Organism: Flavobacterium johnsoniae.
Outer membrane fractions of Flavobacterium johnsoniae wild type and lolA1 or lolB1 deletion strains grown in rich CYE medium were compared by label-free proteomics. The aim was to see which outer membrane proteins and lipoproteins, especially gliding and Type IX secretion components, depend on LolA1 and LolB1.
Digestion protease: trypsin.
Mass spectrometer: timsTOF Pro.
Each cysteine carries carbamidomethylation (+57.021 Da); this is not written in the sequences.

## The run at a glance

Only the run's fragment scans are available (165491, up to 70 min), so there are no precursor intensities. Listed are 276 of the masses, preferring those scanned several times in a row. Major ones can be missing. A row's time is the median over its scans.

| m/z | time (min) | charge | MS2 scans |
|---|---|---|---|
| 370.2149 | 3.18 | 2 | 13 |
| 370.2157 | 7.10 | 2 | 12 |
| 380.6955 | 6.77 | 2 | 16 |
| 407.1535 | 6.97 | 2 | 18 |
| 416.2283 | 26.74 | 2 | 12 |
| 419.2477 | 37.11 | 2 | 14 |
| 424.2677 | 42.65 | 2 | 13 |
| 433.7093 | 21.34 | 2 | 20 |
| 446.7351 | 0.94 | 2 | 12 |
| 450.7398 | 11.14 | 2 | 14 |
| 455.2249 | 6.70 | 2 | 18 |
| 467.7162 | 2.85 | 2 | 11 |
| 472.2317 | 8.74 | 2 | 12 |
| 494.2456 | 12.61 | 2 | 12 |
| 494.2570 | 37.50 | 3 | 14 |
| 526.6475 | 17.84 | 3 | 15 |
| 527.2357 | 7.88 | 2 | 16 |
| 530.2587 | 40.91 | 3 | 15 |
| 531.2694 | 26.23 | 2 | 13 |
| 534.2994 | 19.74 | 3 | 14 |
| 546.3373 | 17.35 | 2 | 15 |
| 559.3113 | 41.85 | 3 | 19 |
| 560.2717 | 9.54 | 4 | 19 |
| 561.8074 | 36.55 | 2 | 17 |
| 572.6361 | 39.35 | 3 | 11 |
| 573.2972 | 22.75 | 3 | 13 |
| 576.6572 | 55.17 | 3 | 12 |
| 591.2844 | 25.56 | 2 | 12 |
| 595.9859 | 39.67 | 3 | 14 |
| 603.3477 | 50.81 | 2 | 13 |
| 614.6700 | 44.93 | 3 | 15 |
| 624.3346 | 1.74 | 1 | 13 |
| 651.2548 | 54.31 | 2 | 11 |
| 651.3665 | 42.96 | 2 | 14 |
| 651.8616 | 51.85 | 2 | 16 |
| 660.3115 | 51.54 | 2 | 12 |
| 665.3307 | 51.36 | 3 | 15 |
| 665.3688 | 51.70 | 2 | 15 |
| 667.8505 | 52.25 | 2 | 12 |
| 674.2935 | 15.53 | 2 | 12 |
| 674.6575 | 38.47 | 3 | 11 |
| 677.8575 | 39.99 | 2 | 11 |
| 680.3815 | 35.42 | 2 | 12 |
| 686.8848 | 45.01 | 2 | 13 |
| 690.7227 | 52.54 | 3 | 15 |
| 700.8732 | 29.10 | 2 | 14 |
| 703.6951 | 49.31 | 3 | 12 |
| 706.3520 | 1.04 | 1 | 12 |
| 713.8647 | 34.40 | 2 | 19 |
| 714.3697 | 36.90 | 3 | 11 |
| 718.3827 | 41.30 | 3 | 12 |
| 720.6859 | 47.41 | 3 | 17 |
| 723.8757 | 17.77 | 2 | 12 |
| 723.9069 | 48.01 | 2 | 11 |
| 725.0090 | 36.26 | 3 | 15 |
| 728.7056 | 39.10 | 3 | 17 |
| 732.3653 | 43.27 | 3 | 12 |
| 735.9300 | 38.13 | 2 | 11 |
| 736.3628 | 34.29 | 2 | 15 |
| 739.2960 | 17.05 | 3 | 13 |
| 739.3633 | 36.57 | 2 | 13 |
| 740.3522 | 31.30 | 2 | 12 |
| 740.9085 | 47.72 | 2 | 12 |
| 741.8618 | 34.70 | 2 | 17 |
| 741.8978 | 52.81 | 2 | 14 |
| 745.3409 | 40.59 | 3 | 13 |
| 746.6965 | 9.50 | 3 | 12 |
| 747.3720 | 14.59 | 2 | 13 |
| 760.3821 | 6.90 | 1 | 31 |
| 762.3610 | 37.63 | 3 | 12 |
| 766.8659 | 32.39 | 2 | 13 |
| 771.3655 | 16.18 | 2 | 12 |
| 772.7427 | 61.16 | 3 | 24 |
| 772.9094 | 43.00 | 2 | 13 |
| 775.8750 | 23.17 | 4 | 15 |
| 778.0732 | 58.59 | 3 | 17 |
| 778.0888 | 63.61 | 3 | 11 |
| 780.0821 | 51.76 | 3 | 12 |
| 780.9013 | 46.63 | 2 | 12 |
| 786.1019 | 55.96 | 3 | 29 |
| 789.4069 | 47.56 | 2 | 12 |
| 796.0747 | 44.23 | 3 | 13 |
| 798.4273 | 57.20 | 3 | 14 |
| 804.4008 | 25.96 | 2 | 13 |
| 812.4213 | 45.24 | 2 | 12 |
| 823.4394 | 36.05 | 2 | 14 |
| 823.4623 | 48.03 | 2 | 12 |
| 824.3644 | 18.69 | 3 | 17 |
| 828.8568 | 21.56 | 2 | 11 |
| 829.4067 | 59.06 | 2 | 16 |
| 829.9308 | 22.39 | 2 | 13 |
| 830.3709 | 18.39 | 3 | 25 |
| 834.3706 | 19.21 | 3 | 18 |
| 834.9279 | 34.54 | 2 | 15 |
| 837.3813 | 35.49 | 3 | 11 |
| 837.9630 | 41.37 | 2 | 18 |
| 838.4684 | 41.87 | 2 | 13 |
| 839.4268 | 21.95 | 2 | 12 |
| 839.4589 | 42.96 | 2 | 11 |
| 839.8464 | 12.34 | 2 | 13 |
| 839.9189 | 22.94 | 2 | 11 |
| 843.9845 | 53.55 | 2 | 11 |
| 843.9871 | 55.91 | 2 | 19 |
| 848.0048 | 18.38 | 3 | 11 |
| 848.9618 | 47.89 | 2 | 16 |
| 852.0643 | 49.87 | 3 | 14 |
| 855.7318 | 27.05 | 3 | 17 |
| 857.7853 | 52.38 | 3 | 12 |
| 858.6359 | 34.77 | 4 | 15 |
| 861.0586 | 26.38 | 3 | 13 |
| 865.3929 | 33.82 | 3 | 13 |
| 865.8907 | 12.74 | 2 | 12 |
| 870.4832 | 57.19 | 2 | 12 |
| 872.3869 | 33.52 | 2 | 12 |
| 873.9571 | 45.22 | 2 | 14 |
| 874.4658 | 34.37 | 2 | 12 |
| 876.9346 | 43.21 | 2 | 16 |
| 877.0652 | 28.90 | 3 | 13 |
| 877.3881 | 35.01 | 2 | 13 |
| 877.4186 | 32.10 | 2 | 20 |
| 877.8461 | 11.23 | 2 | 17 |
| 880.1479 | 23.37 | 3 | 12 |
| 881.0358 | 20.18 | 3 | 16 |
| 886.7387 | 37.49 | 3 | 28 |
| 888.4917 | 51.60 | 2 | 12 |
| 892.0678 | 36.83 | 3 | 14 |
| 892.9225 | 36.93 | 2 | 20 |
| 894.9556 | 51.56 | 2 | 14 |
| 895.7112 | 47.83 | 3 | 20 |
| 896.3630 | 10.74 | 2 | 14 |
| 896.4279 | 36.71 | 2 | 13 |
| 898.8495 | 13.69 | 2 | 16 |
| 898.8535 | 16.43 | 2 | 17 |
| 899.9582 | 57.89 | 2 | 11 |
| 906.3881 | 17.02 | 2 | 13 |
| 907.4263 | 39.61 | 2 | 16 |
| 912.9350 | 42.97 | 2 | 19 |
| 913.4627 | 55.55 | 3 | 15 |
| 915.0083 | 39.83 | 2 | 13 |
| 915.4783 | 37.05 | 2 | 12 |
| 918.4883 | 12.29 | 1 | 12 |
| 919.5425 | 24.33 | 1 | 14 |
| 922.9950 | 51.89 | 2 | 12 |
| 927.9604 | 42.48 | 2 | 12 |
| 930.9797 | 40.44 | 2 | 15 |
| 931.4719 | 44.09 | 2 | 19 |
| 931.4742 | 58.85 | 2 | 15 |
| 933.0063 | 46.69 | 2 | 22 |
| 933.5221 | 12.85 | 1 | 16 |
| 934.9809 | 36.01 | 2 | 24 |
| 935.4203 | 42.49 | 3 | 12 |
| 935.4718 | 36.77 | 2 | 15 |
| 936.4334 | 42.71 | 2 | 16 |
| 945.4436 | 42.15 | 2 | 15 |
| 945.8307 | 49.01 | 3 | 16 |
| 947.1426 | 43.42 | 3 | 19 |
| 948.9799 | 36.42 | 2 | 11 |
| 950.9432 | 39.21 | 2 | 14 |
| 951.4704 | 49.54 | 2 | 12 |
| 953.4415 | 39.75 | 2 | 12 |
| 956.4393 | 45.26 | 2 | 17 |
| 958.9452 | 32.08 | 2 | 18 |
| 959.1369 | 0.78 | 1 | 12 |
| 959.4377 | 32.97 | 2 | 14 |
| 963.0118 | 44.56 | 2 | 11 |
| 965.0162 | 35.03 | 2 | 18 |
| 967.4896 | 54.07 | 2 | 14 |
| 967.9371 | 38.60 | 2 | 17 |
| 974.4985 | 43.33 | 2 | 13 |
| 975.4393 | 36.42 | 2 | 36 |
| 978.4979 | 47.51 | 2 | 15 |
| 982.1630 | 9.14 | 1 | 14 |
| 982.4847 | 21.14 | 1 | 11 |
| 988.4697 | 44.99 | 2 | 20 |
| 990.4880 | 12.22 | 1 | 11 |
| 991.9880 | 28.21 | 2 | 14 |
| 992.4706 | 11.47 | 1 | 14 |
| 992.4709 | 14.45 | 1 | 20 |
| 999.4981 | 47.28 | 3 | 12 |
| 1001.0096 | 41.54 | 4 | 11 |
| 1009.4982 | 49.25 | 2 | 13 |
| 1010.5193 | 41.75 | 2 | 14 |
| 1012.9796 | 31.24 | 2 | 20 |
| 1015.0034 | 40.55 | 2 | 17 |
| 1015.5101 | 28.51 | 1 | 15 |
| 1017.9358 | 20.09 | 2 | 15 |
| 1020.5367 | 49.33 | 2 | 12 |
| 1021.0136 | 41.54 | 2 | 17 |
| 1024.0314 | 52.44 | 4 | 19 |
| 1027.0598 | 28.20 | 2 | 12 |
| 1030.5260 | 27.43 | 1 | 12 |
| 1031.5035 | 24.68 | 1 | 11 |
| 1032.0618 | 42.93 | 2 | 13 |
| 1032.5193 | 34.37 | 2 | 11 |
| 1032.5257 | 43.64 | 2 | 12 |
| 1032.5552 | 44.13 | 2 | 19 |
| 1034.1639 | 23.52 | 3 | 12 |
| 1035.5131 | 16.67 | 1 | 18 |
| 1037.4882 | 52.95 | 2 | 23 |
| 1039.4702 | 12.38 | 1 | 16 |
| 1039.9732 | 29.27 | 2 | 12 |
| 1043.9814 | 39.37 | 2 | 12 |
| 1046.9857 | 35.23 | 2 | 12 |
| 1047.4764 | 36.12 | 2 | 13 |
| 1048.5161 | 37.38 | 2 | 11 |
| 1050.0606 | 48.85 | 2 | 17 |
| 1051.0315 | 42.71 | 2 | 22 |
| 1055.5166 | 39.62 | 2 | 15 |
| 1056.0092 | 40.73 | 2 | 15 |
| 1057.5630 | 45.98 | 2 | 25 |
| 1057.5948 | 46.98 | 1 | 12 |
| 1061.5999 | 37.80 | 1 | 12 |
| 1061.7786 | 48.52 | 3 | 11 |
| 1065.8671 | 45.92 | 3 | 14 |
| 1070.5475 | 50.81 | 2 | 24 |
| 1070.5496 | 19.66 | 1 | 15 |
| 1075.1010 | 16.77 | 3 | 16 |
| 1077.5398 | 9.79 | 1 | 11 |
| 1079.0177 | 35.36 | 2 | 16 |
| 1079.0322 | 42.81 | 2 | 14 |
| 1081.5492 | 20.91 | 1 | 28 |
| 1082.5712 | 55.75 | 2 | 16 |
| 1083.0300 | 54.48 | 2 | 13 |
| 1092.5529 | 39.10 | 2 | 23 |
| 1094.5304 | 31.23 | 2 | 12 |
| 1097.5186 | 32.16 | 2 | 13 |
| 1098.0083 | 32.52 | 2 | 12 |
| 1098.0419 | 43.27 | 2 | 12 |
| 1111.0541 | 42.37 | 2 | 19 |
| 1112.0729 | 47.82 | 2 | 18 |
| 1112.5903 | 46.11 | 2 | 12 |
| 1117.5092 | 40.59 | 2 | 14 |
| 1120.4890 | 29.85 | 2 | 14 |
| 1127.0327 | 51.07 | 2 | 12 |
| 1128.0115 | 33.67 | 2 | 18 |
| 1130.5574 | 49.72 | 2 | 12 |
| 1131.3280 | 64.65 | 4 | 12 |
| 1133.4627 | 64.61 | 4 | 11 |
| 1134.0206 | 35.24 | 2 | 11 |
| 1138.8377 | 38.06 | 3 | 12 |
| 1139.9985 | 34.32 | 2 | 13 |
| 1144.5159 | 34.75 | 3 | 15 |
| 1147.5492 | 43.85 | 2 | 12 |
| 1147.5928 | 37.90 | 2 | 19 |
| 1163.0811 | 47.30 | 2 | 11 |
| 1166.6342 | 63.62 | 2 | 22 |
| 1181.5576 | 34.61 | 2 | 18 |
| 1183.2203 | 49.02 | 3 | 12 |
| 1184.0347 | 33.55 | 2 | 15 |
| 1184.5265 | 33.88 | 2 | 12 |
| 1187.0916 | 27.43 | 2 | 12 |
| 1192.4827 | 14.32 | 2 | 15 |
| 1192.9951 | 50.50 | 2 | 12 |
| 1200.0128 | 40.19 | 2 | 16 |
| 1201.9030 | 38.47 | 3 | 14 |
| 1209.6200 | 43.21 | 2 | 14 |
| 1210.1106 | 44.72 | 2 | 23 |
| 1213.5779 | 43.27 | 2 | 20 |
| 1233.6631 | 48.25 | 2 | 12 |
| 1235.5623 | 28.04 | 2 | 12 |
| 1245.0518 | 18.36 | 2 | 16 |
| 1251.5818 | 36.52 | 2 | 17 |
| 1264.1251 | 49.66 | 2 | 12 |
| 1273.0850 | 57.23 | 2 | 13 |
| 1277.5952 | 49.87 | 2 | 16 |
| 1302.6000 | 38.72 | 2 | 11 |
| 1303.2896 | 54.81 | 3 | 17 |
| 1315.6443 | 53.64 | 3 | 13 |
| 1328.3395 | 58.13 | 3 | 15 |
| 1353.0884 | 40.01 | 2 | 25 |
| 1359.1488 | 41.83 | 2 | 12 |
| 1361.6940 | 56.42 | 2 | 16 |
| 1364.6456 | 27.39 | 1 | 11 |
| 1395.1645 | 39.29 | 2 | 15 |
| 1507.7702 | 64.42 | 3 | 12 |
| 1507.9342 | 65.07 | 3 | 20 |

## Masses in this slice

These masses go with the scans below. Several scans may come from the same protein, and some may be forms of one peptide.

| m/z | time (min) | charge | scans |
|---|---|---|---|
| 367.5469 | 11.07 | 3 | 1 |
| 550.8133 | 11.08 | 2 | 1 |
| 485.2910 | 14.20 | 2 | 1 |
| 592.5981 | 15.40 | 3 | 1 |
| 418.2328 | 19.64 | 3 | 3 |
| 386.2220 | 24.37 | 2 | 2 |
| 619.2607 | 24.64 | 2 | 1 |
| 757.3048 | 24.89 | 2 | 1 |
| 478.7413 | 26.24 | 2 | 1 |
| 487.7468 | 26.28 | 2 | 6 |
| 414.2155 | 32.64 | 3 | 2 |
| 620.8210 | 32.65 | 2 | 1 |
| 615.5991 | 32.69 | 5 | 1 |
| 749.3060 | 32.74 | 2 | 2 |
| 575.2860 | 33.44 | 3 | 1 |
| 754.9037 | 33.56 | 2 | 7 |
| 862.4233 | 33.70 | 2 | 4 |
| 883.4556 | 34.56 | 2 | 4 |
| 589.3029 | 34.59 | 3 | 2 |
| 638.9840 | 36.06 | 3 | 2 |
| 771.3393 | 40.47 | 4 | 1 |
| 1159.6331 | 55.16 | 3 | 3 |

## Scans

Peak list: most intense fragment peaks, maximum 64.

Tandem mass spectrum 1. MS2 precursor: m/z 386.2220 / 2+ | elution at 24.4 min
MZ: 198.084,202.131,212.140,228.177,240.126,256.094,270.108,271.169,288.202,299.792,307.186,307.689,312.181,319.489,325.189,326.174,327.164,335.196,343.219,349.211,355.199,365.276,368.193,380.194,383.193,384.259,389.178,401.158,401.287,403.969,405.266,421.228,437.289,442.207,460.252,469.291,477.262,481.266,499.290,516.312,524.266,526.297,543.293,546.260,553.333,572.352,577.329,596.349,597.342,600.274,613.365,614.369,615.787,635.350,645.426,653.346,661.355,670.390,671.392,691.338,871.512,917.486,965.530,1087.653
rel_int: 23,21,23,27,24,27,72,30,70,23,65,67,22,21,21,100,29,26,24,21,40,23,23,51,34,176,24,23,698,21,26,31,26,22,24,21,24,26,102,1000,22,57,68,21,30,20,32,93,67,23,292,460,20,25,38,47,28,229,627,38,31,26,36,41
Ion assignments: 288.20 is y2; 401.29 is y3; 516.31 is y4; 613.37 is y5; 307.19 is y5^2+; 670.39 is y6; 384.26 is y3-NH3; 499.29 is y4-NH3; 270.11 is internal GPD; 383.19 is internal GPDL
Leading candidate: TGPDLLR
Certainty: high

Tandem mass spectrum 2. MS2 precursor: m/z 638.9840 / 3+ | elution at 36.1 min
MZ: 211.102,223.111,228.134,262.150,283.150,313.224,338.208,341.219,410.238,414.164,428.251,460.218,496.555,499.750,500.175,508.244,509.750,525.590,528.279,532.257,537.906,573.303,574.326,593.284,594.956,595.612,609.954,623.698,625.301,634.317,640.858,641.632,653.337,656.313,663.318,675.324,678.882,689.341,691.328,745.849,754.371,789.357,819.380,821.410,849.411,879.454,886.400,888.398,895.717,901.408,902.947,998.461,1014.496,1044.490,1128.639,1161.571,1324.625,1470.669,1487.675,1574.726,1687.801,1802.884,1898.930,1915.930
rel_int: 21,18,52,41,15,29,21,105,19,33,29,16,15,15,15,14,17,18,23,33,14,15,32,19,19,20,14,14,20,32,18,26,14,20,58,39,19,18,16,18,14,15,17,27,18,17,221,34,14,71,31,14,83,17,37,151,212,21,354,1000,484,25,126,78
Ion assignments: 262.15 is y2; 789.36 is y8; 886.40 is y9; 1014.50 is y10; 1161.57 is y11; 1324.63 is y12; 1487.68 is y13; 1574.73 is y14; 1687.80 is y15; 228.13 is b2; 341.22 is b3; 428.25 is b4; 754.37 is b6; 1470.67 is y13-NH3; 410.24 is b4-H2O; 573.30 is b5-H2O; 313.22 is a3; 414.16 is internal SYY
Leading candidate: LNISYYFKPNSGPGDSR
Certainty: high

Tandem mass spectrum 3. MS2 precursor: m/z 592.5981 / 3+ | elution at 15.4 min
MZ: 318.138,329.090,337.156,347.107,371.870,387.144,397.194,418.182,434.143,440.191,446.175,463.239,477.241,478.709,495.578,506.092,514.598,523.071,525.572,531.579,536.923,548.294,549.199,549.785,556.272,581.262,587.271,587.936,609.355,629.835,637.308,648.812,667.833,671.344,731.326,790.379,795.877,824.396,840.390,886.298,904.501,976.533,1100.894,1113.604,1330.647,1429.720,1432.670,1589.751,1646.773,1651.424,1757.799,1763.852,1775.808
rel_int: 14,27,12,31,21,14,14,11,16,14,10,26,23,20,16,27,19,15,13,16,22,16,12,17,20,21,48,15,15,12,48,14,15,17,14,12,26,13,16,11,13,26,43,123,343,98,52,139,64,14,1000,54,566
Ion assignments: 976.53 is y8; 1113.60 is y9; 637.31 is y10^2+; 1330.65 is y11; 1429.72 is y12; 477.24 is y12^3+; 1589.75 is y13; 1646.77 is y14; 347.11 is b3; 446.18 is b4; 548.29 is y9-H2O^2+; 329.09 is b3-H2O; 1775.81 is parent; 440.19 is internal HSQS
Leading candidate: EGCVGCHSQSVRPFR
Certainty: fairly high

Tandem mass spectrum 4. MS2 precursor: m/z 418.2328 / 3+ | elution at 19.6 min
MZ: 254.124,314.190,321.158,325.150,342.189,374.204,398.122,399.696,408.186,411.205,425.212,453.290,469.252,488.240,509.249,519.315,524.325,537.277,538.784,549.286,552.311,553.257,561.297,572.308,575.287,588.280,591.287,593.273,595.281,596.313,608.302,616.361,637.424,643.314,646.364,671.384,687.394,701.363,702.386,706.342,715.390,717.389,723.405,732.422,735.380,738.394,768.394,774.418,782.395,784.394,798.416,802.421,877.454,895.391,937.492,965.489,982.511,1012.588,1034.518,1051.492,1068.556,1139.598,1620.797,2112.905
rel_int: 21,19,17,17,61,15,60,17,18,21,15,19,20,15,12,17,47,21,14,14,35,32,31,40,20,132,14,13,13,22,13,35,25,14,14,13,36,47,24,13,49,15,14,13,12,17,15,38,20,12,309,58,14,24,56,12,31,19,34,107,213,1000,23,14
Ion assignments: 425.21 is y3; 588.28 is y4; 701.36 is y5; 798.42 is y6; 1068.56 is y8; 1139.60 is y9; 321.16 is y2-NH3; 408.19 is y3-NH3; 937.49 is y7-NH3; 469.25 is y7-NH3^2+; 561.30 is y9-H2O^2+; 342.19 is internal ANR
Leading candidate: IANRPIYSYR
Certainty: high

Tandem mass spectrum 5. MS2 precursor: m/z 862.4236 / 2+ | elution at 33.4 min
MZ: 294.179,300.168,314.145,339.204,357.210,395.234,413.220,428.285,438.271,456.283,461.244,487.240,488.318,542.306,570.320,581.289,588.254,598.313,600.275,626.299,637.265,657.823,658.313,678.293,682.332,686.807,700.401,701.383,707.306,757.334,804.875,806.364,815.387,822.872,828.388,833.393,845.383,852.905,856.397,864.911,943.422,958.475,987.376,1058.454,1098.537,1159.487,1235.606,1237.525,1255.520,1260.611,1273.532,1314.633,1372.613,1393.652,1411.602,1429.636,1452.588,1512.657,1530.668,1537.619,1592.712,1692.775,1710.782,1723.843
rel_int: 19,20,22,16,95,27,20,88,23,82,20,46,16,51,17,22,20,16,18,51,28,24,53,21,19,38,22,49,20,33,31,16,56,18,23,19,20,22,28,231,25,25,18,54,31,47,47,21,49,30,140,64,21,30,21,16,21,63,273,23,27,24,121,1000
Ion assignments: 488.32 is y4; 700.40 is y6; 1098.54 is y10; 1235.61 is y11; 626.30 is b6; 1723.84 is parent
Leading candidate: GFGNIHPGEDPDLSIR
Certainty: fairly high

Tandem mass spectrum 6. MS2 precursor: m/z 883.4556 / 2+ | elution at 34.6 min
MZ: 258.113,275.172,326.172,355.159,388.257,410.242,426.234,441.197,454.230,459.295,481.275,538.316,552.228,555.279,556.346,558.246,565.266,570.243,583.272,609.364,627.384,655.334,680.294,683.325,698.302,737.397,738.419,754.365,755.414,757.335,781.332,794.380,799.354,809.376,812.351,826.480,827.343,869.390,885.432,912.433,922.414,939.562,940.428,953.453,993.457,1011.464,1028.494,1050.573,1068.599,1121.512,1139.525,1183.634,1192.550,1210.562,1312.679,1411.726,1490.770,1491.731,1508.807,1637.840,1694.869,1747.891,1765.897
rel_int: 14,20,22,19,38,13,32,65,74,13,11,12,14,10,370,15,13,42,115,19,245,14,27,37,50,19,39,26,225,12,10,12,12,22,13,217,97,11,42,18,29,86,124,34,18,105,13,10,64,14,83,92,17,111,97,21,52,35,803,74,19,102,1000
Ion assignments: 275.17 is y2; 388.26 is y3; 459.30 is y4; 556.35 is y5; 627.38 is y6; 826.48 is y8; 939.56 is y9; 1068.60 is y10; 1183.63 is y11; 1312.68 is y12; 1508.81 is y14; 1637.84 is y15; 1694.87 is y16; 355.16 is b4; 454.23 is b5; 583.27 is b6; 698.30 is b7; 827.34 is b8; 940.43 is b9; 1011.46 is b10; 1139.53 is b11; 1210.56 is b12; 1491.73 is b15; 738.42 is y7-NH3; 565.27 is b6-H2O; 680.29 is b7-H2O; 922.41 is b9-H2O; 993.46 is b10-H2O; 1121.51 is b11-H2O; 1192.55 is b12-H2O; 426.23 is a5; 555.28 is a6; 799.35 is a8; 912.43 is a9; 1765.90 is parent; 326.17 is internal EPV; 410.24 is internal PALQ; 441.20 is internal PVED; 570.24 is internal PVEDE; 683.33 is internal PVEDEL
Leading candidate: AGEPVEDELAQAPALQK
Certainty: high

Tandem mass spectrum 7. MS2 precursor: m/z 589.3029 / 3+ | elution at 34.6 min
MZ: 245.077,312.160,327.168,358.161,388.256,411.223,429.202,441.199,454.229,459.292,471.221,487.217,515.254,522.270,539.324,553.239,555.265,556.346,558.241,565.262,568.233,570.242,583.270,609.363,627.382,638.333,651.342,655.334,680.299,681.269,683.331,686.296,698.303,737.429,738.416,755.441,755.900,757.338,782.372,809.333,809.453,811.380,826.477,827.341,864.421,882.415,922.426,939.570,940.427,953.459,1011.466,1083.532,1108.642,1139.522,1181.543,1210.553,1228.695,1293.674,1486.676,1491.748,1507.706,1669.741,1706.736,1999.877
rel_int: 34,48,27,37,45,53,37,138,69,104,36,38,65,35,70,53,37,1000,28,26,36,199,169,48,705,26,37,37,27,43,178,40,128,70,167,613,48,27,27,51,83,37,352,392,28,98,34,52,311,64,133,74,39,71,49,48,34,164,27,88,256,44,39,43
Same neutral mass as scan 6, at another charge and at about the same time. The peaks in common include scan 6's b11, b12, y3, y4, y5, y6, y8 and y9.
Ion assignments: 388.26 is y3; 459.29 is y4; 556.35 is y5; 627.38 is y6; 755.44 is y7; 826.48 is y8; 939.57 is y9; 454.23 is b5; 583.27 is b6; 698.30 is b7; 827.34 is b8; 940.43 is b9; 1011.47 is b10; 1139.52 is b11; 1210.55 is b12; 539.32 is y5-NH3; 738.42 is y7-NH3; 809.45 is y8-NH3; 565.26 is b6-H2O; 809.33 is b8-H2O; 245.08 is internal ED; 358.16 is internal DEL; 441.20 is internal PVED; 570.24 is internal PVEDE
Leading candidate: AGEPVEDELAQAPALQK
Certainty: high

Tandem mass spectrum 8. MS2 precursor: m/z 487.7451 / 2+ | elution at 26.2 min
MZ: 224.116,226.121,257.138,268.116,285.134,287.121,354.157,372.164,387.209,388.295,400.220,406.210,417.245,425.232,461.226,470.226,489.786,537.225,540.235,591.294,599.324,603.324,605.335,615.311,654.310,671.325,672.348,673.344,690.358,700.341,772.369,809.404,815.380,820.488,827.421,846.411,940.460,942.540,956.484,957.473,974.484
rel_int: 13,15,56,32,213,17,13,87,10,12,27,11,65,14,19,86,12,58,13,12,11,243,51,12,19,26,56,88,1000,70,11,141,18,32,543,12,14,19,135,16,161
Ion assignments: 417.25 is y3; 603.32 is y4; 690.36 is y5; 827.42 is y6; 285.13 is b2; 372.16 is b3; 671.33 is b5; 400.22 is y3-NH3; 672.35 is y5-H2O; 809.40 is y6-H2O; 354.16 is b3-H2O; 540.24 is b4-H2O; 257.14 is a2; 974.48 is parent
Leading candidate: FHSWLER
Certainty: high

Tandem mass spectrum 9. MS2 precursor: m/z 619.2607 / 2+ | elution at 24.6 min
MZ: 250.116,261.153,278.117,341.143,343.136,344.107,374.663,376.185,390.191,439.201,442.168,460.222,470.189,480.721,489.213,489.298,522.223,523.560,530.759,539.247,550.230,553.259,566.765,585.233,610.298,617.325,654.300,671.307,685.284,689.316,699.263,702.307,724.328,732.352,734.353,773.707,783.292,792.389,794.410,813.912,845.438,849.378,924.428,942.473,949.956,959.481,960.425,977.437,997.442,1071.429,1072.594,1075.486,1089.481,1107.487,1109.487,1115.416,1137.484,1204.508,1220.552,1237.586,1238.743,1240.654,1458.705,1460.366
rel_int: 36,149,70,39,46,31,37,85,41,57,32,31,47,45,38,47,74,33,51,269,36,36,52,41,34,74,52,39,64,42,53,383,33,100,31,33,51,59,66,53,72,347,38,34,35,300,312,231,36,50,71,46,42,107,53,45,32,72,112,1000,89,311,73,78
Ion assignments: 261.15 is y2; 376.19 is y3; 539.25 is y4; 702.31 is y5; 849.38 is y6; 977.44 is y7; 489.21 is y7^2+; 522.22 is y4-NH3; 685.28 is y5-NH3; 960.43 is y7-NH3; 439.20 is internal QFY
Leading candidate: MEQFYYDNK
Certainty: high

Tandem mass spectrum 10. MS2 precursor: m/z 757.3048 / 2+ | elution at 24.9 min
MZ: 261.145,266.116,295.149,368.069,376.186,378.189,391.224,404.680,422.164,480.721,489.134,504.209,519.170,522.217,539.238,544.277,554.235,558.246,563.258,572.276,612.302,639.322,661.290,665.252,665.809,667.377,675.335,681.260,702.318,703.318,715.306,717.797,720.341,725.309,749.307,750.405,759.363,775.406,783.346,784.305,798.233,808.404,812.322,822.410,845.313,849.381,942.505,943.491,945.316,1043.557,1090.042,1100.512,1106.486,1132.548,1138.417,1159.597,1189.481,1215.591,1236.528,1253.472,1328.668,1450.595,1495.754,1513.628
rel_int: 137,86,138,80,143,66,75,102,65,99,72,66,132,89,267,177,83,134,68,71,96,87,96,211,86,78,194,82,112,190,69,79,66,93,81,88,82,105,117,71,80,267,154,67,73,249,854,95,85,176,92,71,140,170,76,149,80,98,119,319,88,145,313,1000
Against scan 9, this peptide measures about 276.09 Da heavier. Recurring here: scan 9's y3, y4, y5 and y6.
Ion assignments: 376.19 is y3; 539.24 is y4; 702.32 is y5; 849.38 is y6; 1106.49 is y8; 1138.42 is b8; 1253.47 is b9; 522.22 is y4-NH3; 480.72 is y7-NH3^2+; 519.17 is b4-H2O; 725.31 is parent-CH4SO^2+
Leading candidate: MEM(ox)EQFYYDNK
Certainty: medium
Alternatives: M(ox)EMEQFYYDNK (very low)
Same sequence; the site is what is uncertain.

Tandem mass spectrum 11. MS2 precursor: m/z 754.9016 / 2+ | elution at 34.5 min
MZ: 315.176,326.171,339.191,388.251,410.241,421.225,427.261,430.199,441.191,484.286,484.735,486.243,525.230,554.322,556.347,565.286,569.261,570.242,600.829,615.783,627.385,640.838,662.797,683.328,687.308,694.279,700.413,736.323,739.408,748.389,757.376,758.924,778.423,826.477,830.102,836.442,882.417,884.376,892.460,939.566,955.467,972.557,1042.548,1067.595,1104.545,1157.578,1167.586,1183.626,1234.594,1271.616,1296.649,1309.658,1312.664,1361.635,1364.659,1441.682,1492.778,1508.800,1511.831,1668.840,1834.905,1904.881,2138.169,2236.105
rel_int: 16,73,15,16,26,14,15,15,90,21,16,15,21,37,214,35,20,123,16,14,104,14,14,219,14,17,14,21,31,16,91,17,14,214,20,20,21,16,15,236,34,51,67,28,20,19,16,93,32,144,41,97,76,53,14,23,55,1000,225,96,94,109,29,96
Compared with scan 7, this peptide measures about 257.10 Da lighter. Shared peaks include that scan's y3, y5, y6, y8 and y9. Moved by the same mass: scan 7's b6 to 326.17 (b3 here), b8 to 570.24 (b5 here), b9 to 683.33 (b6 here), b11 to 882.42 (b8 here).
Ion assignments: 388.25 is y3; 556.35 is y5; 627.39 is y6; 826.48 is y8; 939.57 is y9; 1183.63 is y11; 1312.66 is y12; 326.17 is b3; 441.19 is b4; 570.24 is b5; 683.33 is b6; 882.42 is b8; 1508.80 is parent; 410.24 is internal PALQ
Leading candidate: PVEDELAQAPALQK
Certainty: high

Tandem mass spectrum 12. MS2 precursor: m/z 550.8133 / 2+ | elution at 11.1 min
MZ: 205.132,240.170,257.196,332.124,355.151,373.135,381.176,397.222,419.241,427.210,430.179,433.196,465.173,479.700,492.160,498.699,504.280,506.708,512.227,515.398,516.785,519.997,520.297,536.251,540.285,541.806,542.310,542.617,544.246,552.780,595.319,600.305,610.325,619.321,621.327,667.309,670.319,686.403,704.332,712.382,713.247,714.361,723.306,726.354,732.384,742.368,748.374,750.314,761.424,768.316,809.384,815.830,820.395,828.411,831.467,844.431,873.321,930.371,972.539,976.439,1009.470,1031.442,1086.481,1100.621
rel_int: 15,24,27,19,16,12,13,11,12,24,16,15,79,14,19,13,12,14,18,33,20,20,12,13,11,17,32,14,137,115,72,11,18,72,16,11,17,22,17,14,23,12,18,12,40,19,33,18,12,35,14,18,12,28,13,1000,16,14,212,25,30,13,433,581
Ion assignments: 419.24 is y3; 619.32 is y5; 844.43 is y7; 972.54 is y8; 257.20 is b2; 240.17 is b2-NH3; 541.81 is parent-H2O^2+; 542.31 is parent-NH3^2+; 1100.62 is parent; 670.32 is internal PQEAFP
Leading candidate: KKPQEAFPR
Certainty: fairly high

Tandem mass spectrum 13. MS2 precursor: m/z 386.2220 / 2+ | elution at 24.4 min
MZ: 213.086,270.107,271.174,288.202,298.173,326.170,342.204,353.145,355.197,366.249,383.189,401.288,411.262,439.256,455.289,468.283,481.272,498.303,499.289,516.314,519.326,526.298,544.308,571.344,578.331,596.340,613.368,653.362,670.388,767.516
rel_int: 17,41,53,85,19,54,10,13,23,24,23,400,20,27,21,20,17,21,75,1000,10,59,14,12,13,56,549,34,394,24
The same precursor as scan 1 and at about the same time. Recurring here: that scan's y2, y3, y4, y5 and y6.
Ion assignments: 288.20 is y2; 401.29 is y3; 516.31 is y4; 613.37 is y5; 670.39 is y6; 271.17 is y2-NH3; 498.30 is y4-H2O; 499.29 is y4-NH3; 596.34 is y5-NH3; 653.36 is y6-NH3; 353.15 is b4-H2O; 213.09 is internal PD; 270.11 is internal GPD; 326.17 is internal PDL; 342.20 is internal DLL; 439.26 is internal PDLL
Leading candidate: TGPDLLR
Certainty: high

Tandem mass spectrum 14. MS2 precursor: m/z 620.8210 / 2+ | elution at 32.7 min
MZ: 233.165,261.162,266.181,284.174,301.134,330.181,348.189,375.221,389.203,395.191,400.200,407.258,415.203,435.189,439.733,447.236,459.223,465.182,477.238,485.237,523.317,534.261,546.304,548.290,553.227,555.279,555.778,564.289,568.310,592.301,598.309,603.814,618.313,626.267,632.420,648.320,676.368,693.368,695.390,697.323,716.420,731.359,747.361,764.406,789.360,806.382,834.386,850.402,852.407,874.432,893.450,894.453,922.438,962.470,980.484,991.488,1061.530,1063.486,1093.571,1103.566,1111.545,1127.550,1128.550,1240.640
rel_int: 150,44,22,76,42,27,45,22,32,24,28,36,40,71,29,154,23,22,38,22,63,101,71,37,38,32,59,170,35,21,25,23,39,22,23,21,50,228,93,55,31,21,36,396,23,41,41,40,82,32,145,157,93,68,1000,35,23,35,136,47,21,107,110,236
Ion assignments: 284.17 is y2; 447.24 is y3; 546.30 is y4; 693.37 is y5; 764.41 is y6; 893.45 is y7; 980.48 is y8; 1127.55 is y9; 564.29 is y9^2+; 261.16 is b2; 348.19 is b3; 477.24 is b4; 962.47 is y8-H2O; 555.28 is y9-H2O^2+; 330.18 is b3-H2O; 459.22 is b4-H2O; 233.17 is a2; 1240.64 is parent; 400.20 is internal VYH; 435.19 is internal FSEA; 894.45 is y7 isotope; 1128.55 is y9 isotope
Leading candidate: LFSEAFVYHK
Certainty: high

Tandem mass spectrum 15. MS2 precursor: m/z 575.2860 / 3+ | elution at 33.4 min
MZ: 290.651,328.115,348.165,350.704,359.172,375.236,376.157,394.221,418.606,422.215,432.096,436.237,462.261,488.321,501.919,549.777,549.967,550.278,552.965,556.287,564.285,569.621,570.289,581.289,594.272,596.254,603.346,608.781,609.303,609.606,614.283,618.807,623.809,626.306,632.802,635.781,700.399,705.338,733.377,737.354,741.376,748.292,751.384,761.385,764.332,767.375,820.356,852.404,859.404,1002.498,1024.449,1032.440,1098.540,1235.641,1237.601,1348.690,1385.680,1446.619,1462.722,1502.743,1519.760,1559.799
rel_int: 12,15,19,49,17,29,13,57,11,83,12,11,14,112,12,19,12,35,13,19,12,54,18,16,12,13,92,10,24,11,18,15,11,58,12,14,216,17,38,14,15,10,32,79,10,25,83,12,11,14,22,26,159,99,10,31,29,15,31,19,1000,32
Same neutral mass as scan 5, in a different charge state and at about the same time. The peaks in common include scan 5's b6, y4, y6 and y10.
Ion assignments: 375.24 is y3; 488.32 is y4; 603.35 is y5; 700.40 is y6; 350.70 is y6^2+; 1098.54 is y10; 549.78 is y10^2+; 1348.69 is y12; 1462.72 is y13; 1519.76 is y14; 626.31 is b6; 1024.45 is b10; 609.30 is y11-H2O^2+; 1502.74 is y14-NH3; 751.38 is y14-H2O^2+; 328.12 is internal DPD; 422.22 is internal GNIH
Leading candidate: GFGNIHPGEDPDLSIR
Certainty: high

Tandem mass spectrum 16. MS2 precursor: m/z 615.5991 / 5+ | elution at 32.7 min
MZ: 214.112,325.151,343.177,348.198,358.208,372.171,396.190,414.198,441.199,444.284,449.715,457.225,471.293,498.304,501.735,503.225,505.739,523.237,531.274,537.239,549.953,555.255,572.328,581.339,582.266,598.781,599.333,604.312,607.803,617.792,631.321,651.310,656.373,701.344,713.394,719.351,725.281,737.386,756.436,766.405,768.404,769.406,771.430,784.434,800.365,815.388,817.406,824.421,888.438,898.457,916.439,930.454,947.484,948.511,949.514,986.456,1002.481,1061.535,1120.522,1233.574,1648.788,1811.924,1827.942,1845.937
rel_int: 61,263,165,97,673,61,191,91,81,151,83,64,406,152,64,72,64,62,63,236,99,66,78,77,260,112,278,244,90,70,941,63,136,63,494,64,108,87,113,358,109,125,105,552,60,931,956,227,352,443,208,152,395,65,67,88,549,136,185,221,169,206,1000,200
Ion assignments: nothing assigned
Leading candidate: no peptide assigned
A peptide near this m/z would explain some peaks: EVNAWCLPGGK, 2+, precursor 615.80. Ions: 358.21 is y4; 414.20 is b4; 471.29 is y5; 631.32 is y6; 817.41 is y7; 888.44 is y8; 1002.48 is y9

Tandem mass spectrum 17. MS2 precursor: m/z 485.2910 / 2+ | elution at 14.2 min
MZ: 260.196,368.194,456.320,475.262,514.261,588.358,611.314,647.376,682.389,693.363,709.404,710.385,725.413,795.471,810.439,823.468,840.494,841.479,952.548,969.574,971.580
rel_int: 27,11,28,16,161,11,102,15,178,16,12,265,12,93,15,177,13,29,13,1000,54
Ion assignments: 260.20 is y2; 456.32 is y4; 514.26 is b4; 611.31 is b5; 710.39 is b6; 823.47 is b7; 368.19 is b3-NH3; 693.36 is b6-NH3; 682.39 is a6; 795.47 is a7; 969.57 is parent
Leading candidate: VREEPVLK
Certainty: high

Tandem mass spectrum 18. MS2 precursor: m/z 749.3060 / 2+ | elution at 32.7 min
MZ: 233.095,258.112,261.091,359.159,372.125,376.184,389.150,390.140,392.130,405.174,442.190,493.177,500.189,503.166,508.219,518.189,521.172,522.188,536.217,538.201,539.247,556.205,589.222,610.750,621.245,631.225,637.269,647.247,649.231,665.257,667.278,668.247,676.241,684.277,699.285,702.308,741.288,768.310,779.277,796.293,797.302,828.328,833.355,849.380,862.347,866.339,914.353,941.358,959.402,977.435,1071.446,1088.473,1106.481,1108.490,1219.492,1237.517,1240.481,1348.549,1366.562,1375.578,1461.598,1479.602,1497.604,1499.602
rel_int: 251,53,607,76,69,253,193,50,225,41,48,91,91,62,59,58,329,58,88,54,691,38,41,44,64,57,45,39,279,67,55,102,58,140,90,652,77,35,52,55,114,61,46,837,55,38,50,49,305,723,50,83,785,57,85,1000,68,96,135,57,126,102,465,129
Against scan 9, this peptide measures about 260.09 Da heavier. Recurring here: scan 9's y3, y4, y5, y6 and y7.
Ion assignments: 376.18 is y3; 539.25 is y4; 702.31 is y5; 849.38 is y6; 977.44 is y7; 1106.48 is y8; 1237.52 is y9; 1366.56 is y10; 261.09 is b2; 392.13 is b3; 521.17 is b4; 649.23 is b5; 796.29 is b6; 359.16 is y3-NH3; 1088.47 is y8-H2O; 610.75 is y9-NH3^2+; 1348.55 is y10-H2O; 503.17 is b4-H2O; 631.23 is b5-H2O; 779.28 is b6-NH3; 941.36 is b7-H2O; 233.10 is a2; 493.18 is a4; 768.31 is a6; 1497.60 is parent; 389.15 is internal MEQ; 405.17 is internal EQF; 518.19 is internal EMEQ; 536.22 is internal MEQF; 556.21 is internal YYDN
Leading candidate: MEMEQFYYDNK
Certainty: high

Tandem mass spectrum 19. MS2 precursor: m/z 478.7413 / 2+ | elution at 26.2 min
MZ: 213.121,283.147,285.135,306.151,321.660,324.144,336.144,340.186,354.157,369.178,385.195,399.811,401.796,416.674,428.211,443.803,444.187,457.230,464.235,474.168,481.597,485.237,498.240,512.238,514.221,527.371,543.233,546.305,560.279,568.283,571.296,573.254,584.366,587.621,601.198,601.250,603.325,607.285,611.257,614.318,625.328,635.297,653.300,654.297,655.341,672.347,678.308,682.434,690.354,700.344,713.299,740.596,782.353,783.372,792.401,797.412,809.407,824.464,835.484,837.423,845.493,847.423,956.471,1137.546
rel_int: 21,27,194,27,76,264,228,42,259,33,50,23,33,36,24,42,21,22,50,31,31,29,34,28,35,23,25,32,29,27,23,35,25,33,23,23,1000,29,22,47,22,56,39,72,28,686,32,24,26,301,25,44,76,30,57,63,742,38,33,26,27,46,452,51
Compared with scan 8, this peptide measures about 18.01 Da lighter. Recurring here: that scan's b2 and y4. Shifted by that mass: that scan's b3 to 354.16, y5 to 672.35, y6 to 809.41.
Ion assignments: 603.33 is y4; 672.35 is y5; 809.41 is y6; 285.14 is b2; 354.16 is b3; 336.14 is b3-H2O; 956.47 is parent
Leading candidate: FHS(-h2o)WLER
Certainty: fairly high

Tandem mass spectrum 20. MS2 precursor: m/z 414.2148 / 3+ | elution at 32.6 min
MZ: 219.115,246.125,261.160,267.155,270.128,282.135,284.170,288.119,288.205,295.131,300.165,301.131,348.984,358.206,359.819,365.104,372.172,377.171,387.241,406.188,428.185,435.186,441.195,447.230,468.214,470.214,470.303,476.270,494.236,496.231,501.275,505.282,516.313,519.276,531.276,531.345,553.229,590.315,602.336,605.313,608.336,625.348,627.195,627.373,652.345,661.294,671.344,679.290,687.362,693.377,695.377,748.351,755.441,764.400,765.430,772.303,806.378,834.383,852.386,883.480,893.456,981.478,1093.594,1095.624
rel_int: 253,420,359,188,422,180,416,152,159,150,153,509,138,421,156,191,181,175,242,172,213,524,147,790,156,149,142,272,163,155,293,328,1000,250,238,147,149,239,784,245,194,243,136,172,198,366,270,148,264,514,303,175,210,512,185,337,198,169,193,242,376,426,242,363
Same neutral mass as scan 14, in a different charge state and at about the same time. Recurring here: that scan's b2, y2, y3, y5, y6 and y7.
Ion assignments: 284.17 is y2; 447.23 is y3; 693.38 is y5; 764.40 is y6; 893.46 is y7; 261.16 is b2
Leading candidate: LFSEAFVYHK
Certainty: high

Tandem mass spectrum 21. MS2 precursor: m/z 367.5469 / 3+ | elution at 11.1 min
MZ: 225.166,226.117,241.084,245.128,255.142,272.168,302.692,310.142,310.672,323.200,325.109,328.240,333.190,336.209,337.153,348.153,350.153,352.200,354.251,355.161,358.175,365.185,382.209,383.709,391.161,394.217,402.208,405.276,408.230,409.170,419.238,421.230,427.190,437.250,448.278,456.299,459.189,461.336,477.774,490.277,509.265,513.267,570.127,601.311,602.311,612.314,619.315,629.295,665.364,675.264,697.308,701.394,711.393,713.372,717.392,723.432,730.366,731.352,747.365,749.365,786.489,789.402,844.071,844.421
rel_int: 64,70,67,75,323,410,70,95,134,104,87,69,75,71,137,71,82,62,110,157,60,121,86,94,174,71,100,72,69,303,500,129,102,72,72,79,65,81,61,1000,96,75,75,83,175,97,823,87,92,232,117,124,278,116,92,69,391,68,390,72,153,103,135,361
The same neutral mass as scan 12, at another charge and at about the same time. Recurring here: scan 12's y3, y5 and y7.
Ion assignments: 272.17 is y2; 419.24 is y3; 490.28 is y4; 619.32 is y5; 747.37 is y6; 844.42 is y7; 354.25 is b3; 255.14 is y2-NH3; 402.21 is y3-NH3; 601.31 is y5-H2O; 730.37 is y6-NH3; 365.19 is y6-H2O^2+; 665.36 is b6-NH3; 333.19 is b6-NH3^2+; 226.12 is internal PQ; 245.13 is internal FP; 348.15 is internal EAF; 355.16 is internal PQE
Leading candidate: KKPQEAFPR
Certainty: high

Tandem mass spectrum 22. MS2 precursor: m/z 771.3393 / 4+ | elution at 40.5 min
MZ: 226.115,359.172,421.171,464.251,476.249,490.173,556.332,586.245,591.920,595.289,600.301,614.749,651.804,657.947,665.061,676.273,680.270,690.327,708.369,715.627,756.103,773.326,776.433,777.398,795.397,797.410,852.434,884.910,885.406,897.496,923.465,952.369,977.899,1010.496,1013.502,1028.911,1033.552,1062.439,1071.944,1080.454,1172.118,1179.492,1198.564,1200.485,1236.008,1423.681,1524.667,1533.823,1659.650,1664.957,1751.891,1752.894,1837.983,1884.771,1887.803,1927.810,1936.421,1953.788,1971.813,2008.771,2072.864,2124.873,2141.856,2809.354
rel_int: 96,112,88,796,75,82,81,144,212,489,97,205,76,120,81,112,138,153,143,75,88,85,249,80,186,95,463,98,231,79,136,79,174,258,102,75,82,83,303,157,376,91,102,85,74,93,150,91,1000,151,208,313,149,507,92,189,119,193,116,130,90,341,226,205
Ion assignments: 464.25 is y4; 595.29 is y5; 708.37 is y6; 795.40 is y7; 852.43 is y8; 923.47 is y9; 1010.50 is y10; 1198.56 is y12; 1423.68 is y14; 614.75 is b9^2+; 680.27 is b10^2+; 1659.65 is b12; 586.25 is b13^3+; 1884.77 is b14; 1971.81 is b15; 657.95 is b15^3+; 2072.86 is b16; 1080.45 is b17^2+; 777.40 is y7-H2O; 1953.79 is b15-H2O; 977.90 is b15-NH3^2+; 2141.86 is b17-H2O; 1071.94 is b17-NH3^2+; 1179.49 is b20-NH3^2+; 1236.01 is b21-NH3^2+
Leading candidate: YNDNWHFNHMWNPQSTSAGSIMPGYK
Certainty: high

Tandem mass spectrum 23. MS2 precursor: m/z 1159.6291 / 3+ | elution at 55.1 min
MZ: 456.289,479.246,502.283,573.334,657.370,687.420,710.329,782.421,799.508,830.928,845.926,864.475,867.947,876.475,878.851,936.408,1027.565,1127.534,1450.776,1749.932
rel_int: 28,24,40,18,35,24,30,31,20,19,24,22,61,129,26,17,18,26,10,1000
Ion assignments: nothing assigned
Leading candidate: unidentified

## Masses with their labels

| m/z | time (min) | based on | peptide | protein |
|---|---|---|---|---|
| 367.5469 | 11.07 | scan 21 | KKPQEAFPR | Glycosyltransferase, catalytic subunit of cellulose synthase and poly-beta-1,6-N-acetylglucosamine synthase (A0A1M5MCW5) |
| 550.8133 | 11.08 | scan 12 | KKPQEAFPR | Glycosyltransferase, catalytic subunit of cellulose synthase and poly-beta-1,6-N-acetylglucosamine synthase (A0A1M5MCW5) |
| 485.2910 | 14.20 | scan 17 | VREEPVLK | cytochrome-c oxidase (A5FGW0) |
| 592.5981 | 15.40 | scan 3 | EGCVGCHSQSVRPFR | cytochrome-c oxidase (A5FGW0) |
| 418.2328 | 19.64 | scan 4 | IANRPIYSYR | cytochrome-c oxidase (A5FGW0) |
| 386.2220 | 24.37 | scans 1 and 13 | TGPDLLR | cytochrome-c oxidase (A5FGW0) |
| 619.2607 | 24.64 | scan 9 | MEQFYYDNK | cytochrome-c oxidase (A5FGW0) |
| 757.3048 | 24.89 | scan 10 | MEM(ox)EQFYYDNK (site uncertain) | cytochrome-c oxidase (A5FGW0) |
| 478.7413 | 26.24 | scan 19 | FHS(-h2o)WLER | cytochrome-c oxidase (A5FGW0) |
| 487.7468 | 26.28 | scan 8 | FHSWLER | cytochrome-c oxidase (A5FGW0) |
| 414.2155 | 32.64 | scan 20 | LFSEAFVYHK | Glycosyltransferase, catalytic subunit of cellulose synthase and poly-beta-1,6-N-acetylglucosamine synthase (A0A1M5MCW5) |
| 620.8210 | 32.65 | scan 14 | LFSEAFVYHK | Glycosyltransferase, catalytic subunit of cellulose synthase and poly-beta-1,6-N-acetylglucosamine synthase (A0A1M5MCW5) |
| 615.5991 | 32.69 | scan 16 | unassigned | - |
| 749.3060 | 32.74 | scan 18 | MEMEQFYYDNK | cytochrome-c oxidase (A5FGW0) |
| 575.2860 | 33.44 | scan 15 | GFGNIHPGEDPDLSIR | Glycosyltransferase, catalytic subunit of cellulose synthase and poly-beta-1,6-N-acetylglucosamine synthase (A0A1M5MCW5) |
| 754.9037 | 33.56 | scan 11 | PVEDELAQAPALQK | cytochrome-c oxidase (A5FGW0) |
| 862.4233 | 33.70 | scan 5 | GFGNIHPGEDPDLSIR | Glycosyltransferase, catalytic subunit of cellulose synthase and poly-beta-1,6-N-acetylglucosamine synthase (A0A1M5MCW5) |
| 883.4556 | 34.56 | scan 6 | AGEPVEDELAQAPALQK | cytochrome-c oxidase (A5FGW0) |
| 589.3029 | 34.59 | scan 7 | AGEPVEDELAQAPALQK | cytochrome-c oxidase (A5FGW0) |
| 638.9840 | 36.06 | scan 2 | LNISYYFKPNSGPGDSR | Glycosyltransferase, catalytic subunit of cellulose synthase and poly-beta-1,6-N-acetylglucosamine synthase (A0A1M5MCW5) |
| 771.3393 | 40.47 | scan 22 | YNDNWHFNHMWNPQSTSAGSIMPGYK | cytochrome-c oxidase (A5FGW0) |
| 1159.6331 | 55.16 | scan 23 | unassigned | - |

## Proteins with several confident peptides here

- Scans 1, 3, 4, 6, 7, 8, 9, 10, 11, 13, 17, 18, 19 and 22: 10 peptides of cytochrome-c oxidase (Fjoh_2537, A5FGW0). These scans cover residues 1-11, 228-237, 300-307, 460-476, 487-493, 547-561, 589-595 and 600-625 of its 727 residues.
- Scans 2, 5, 12, 14, 15, 20 and 21: 4 peptides of Glycosyltransferase, catalytic subunit of cellulose synthase and poly-beta-1,6-N-acetylglucosamine synthase (SAMN05444388_104113, A0A1M5MCW5). These scans cover residues 56-72, 172-187, 197-206 and 319-327 of its 332 residues.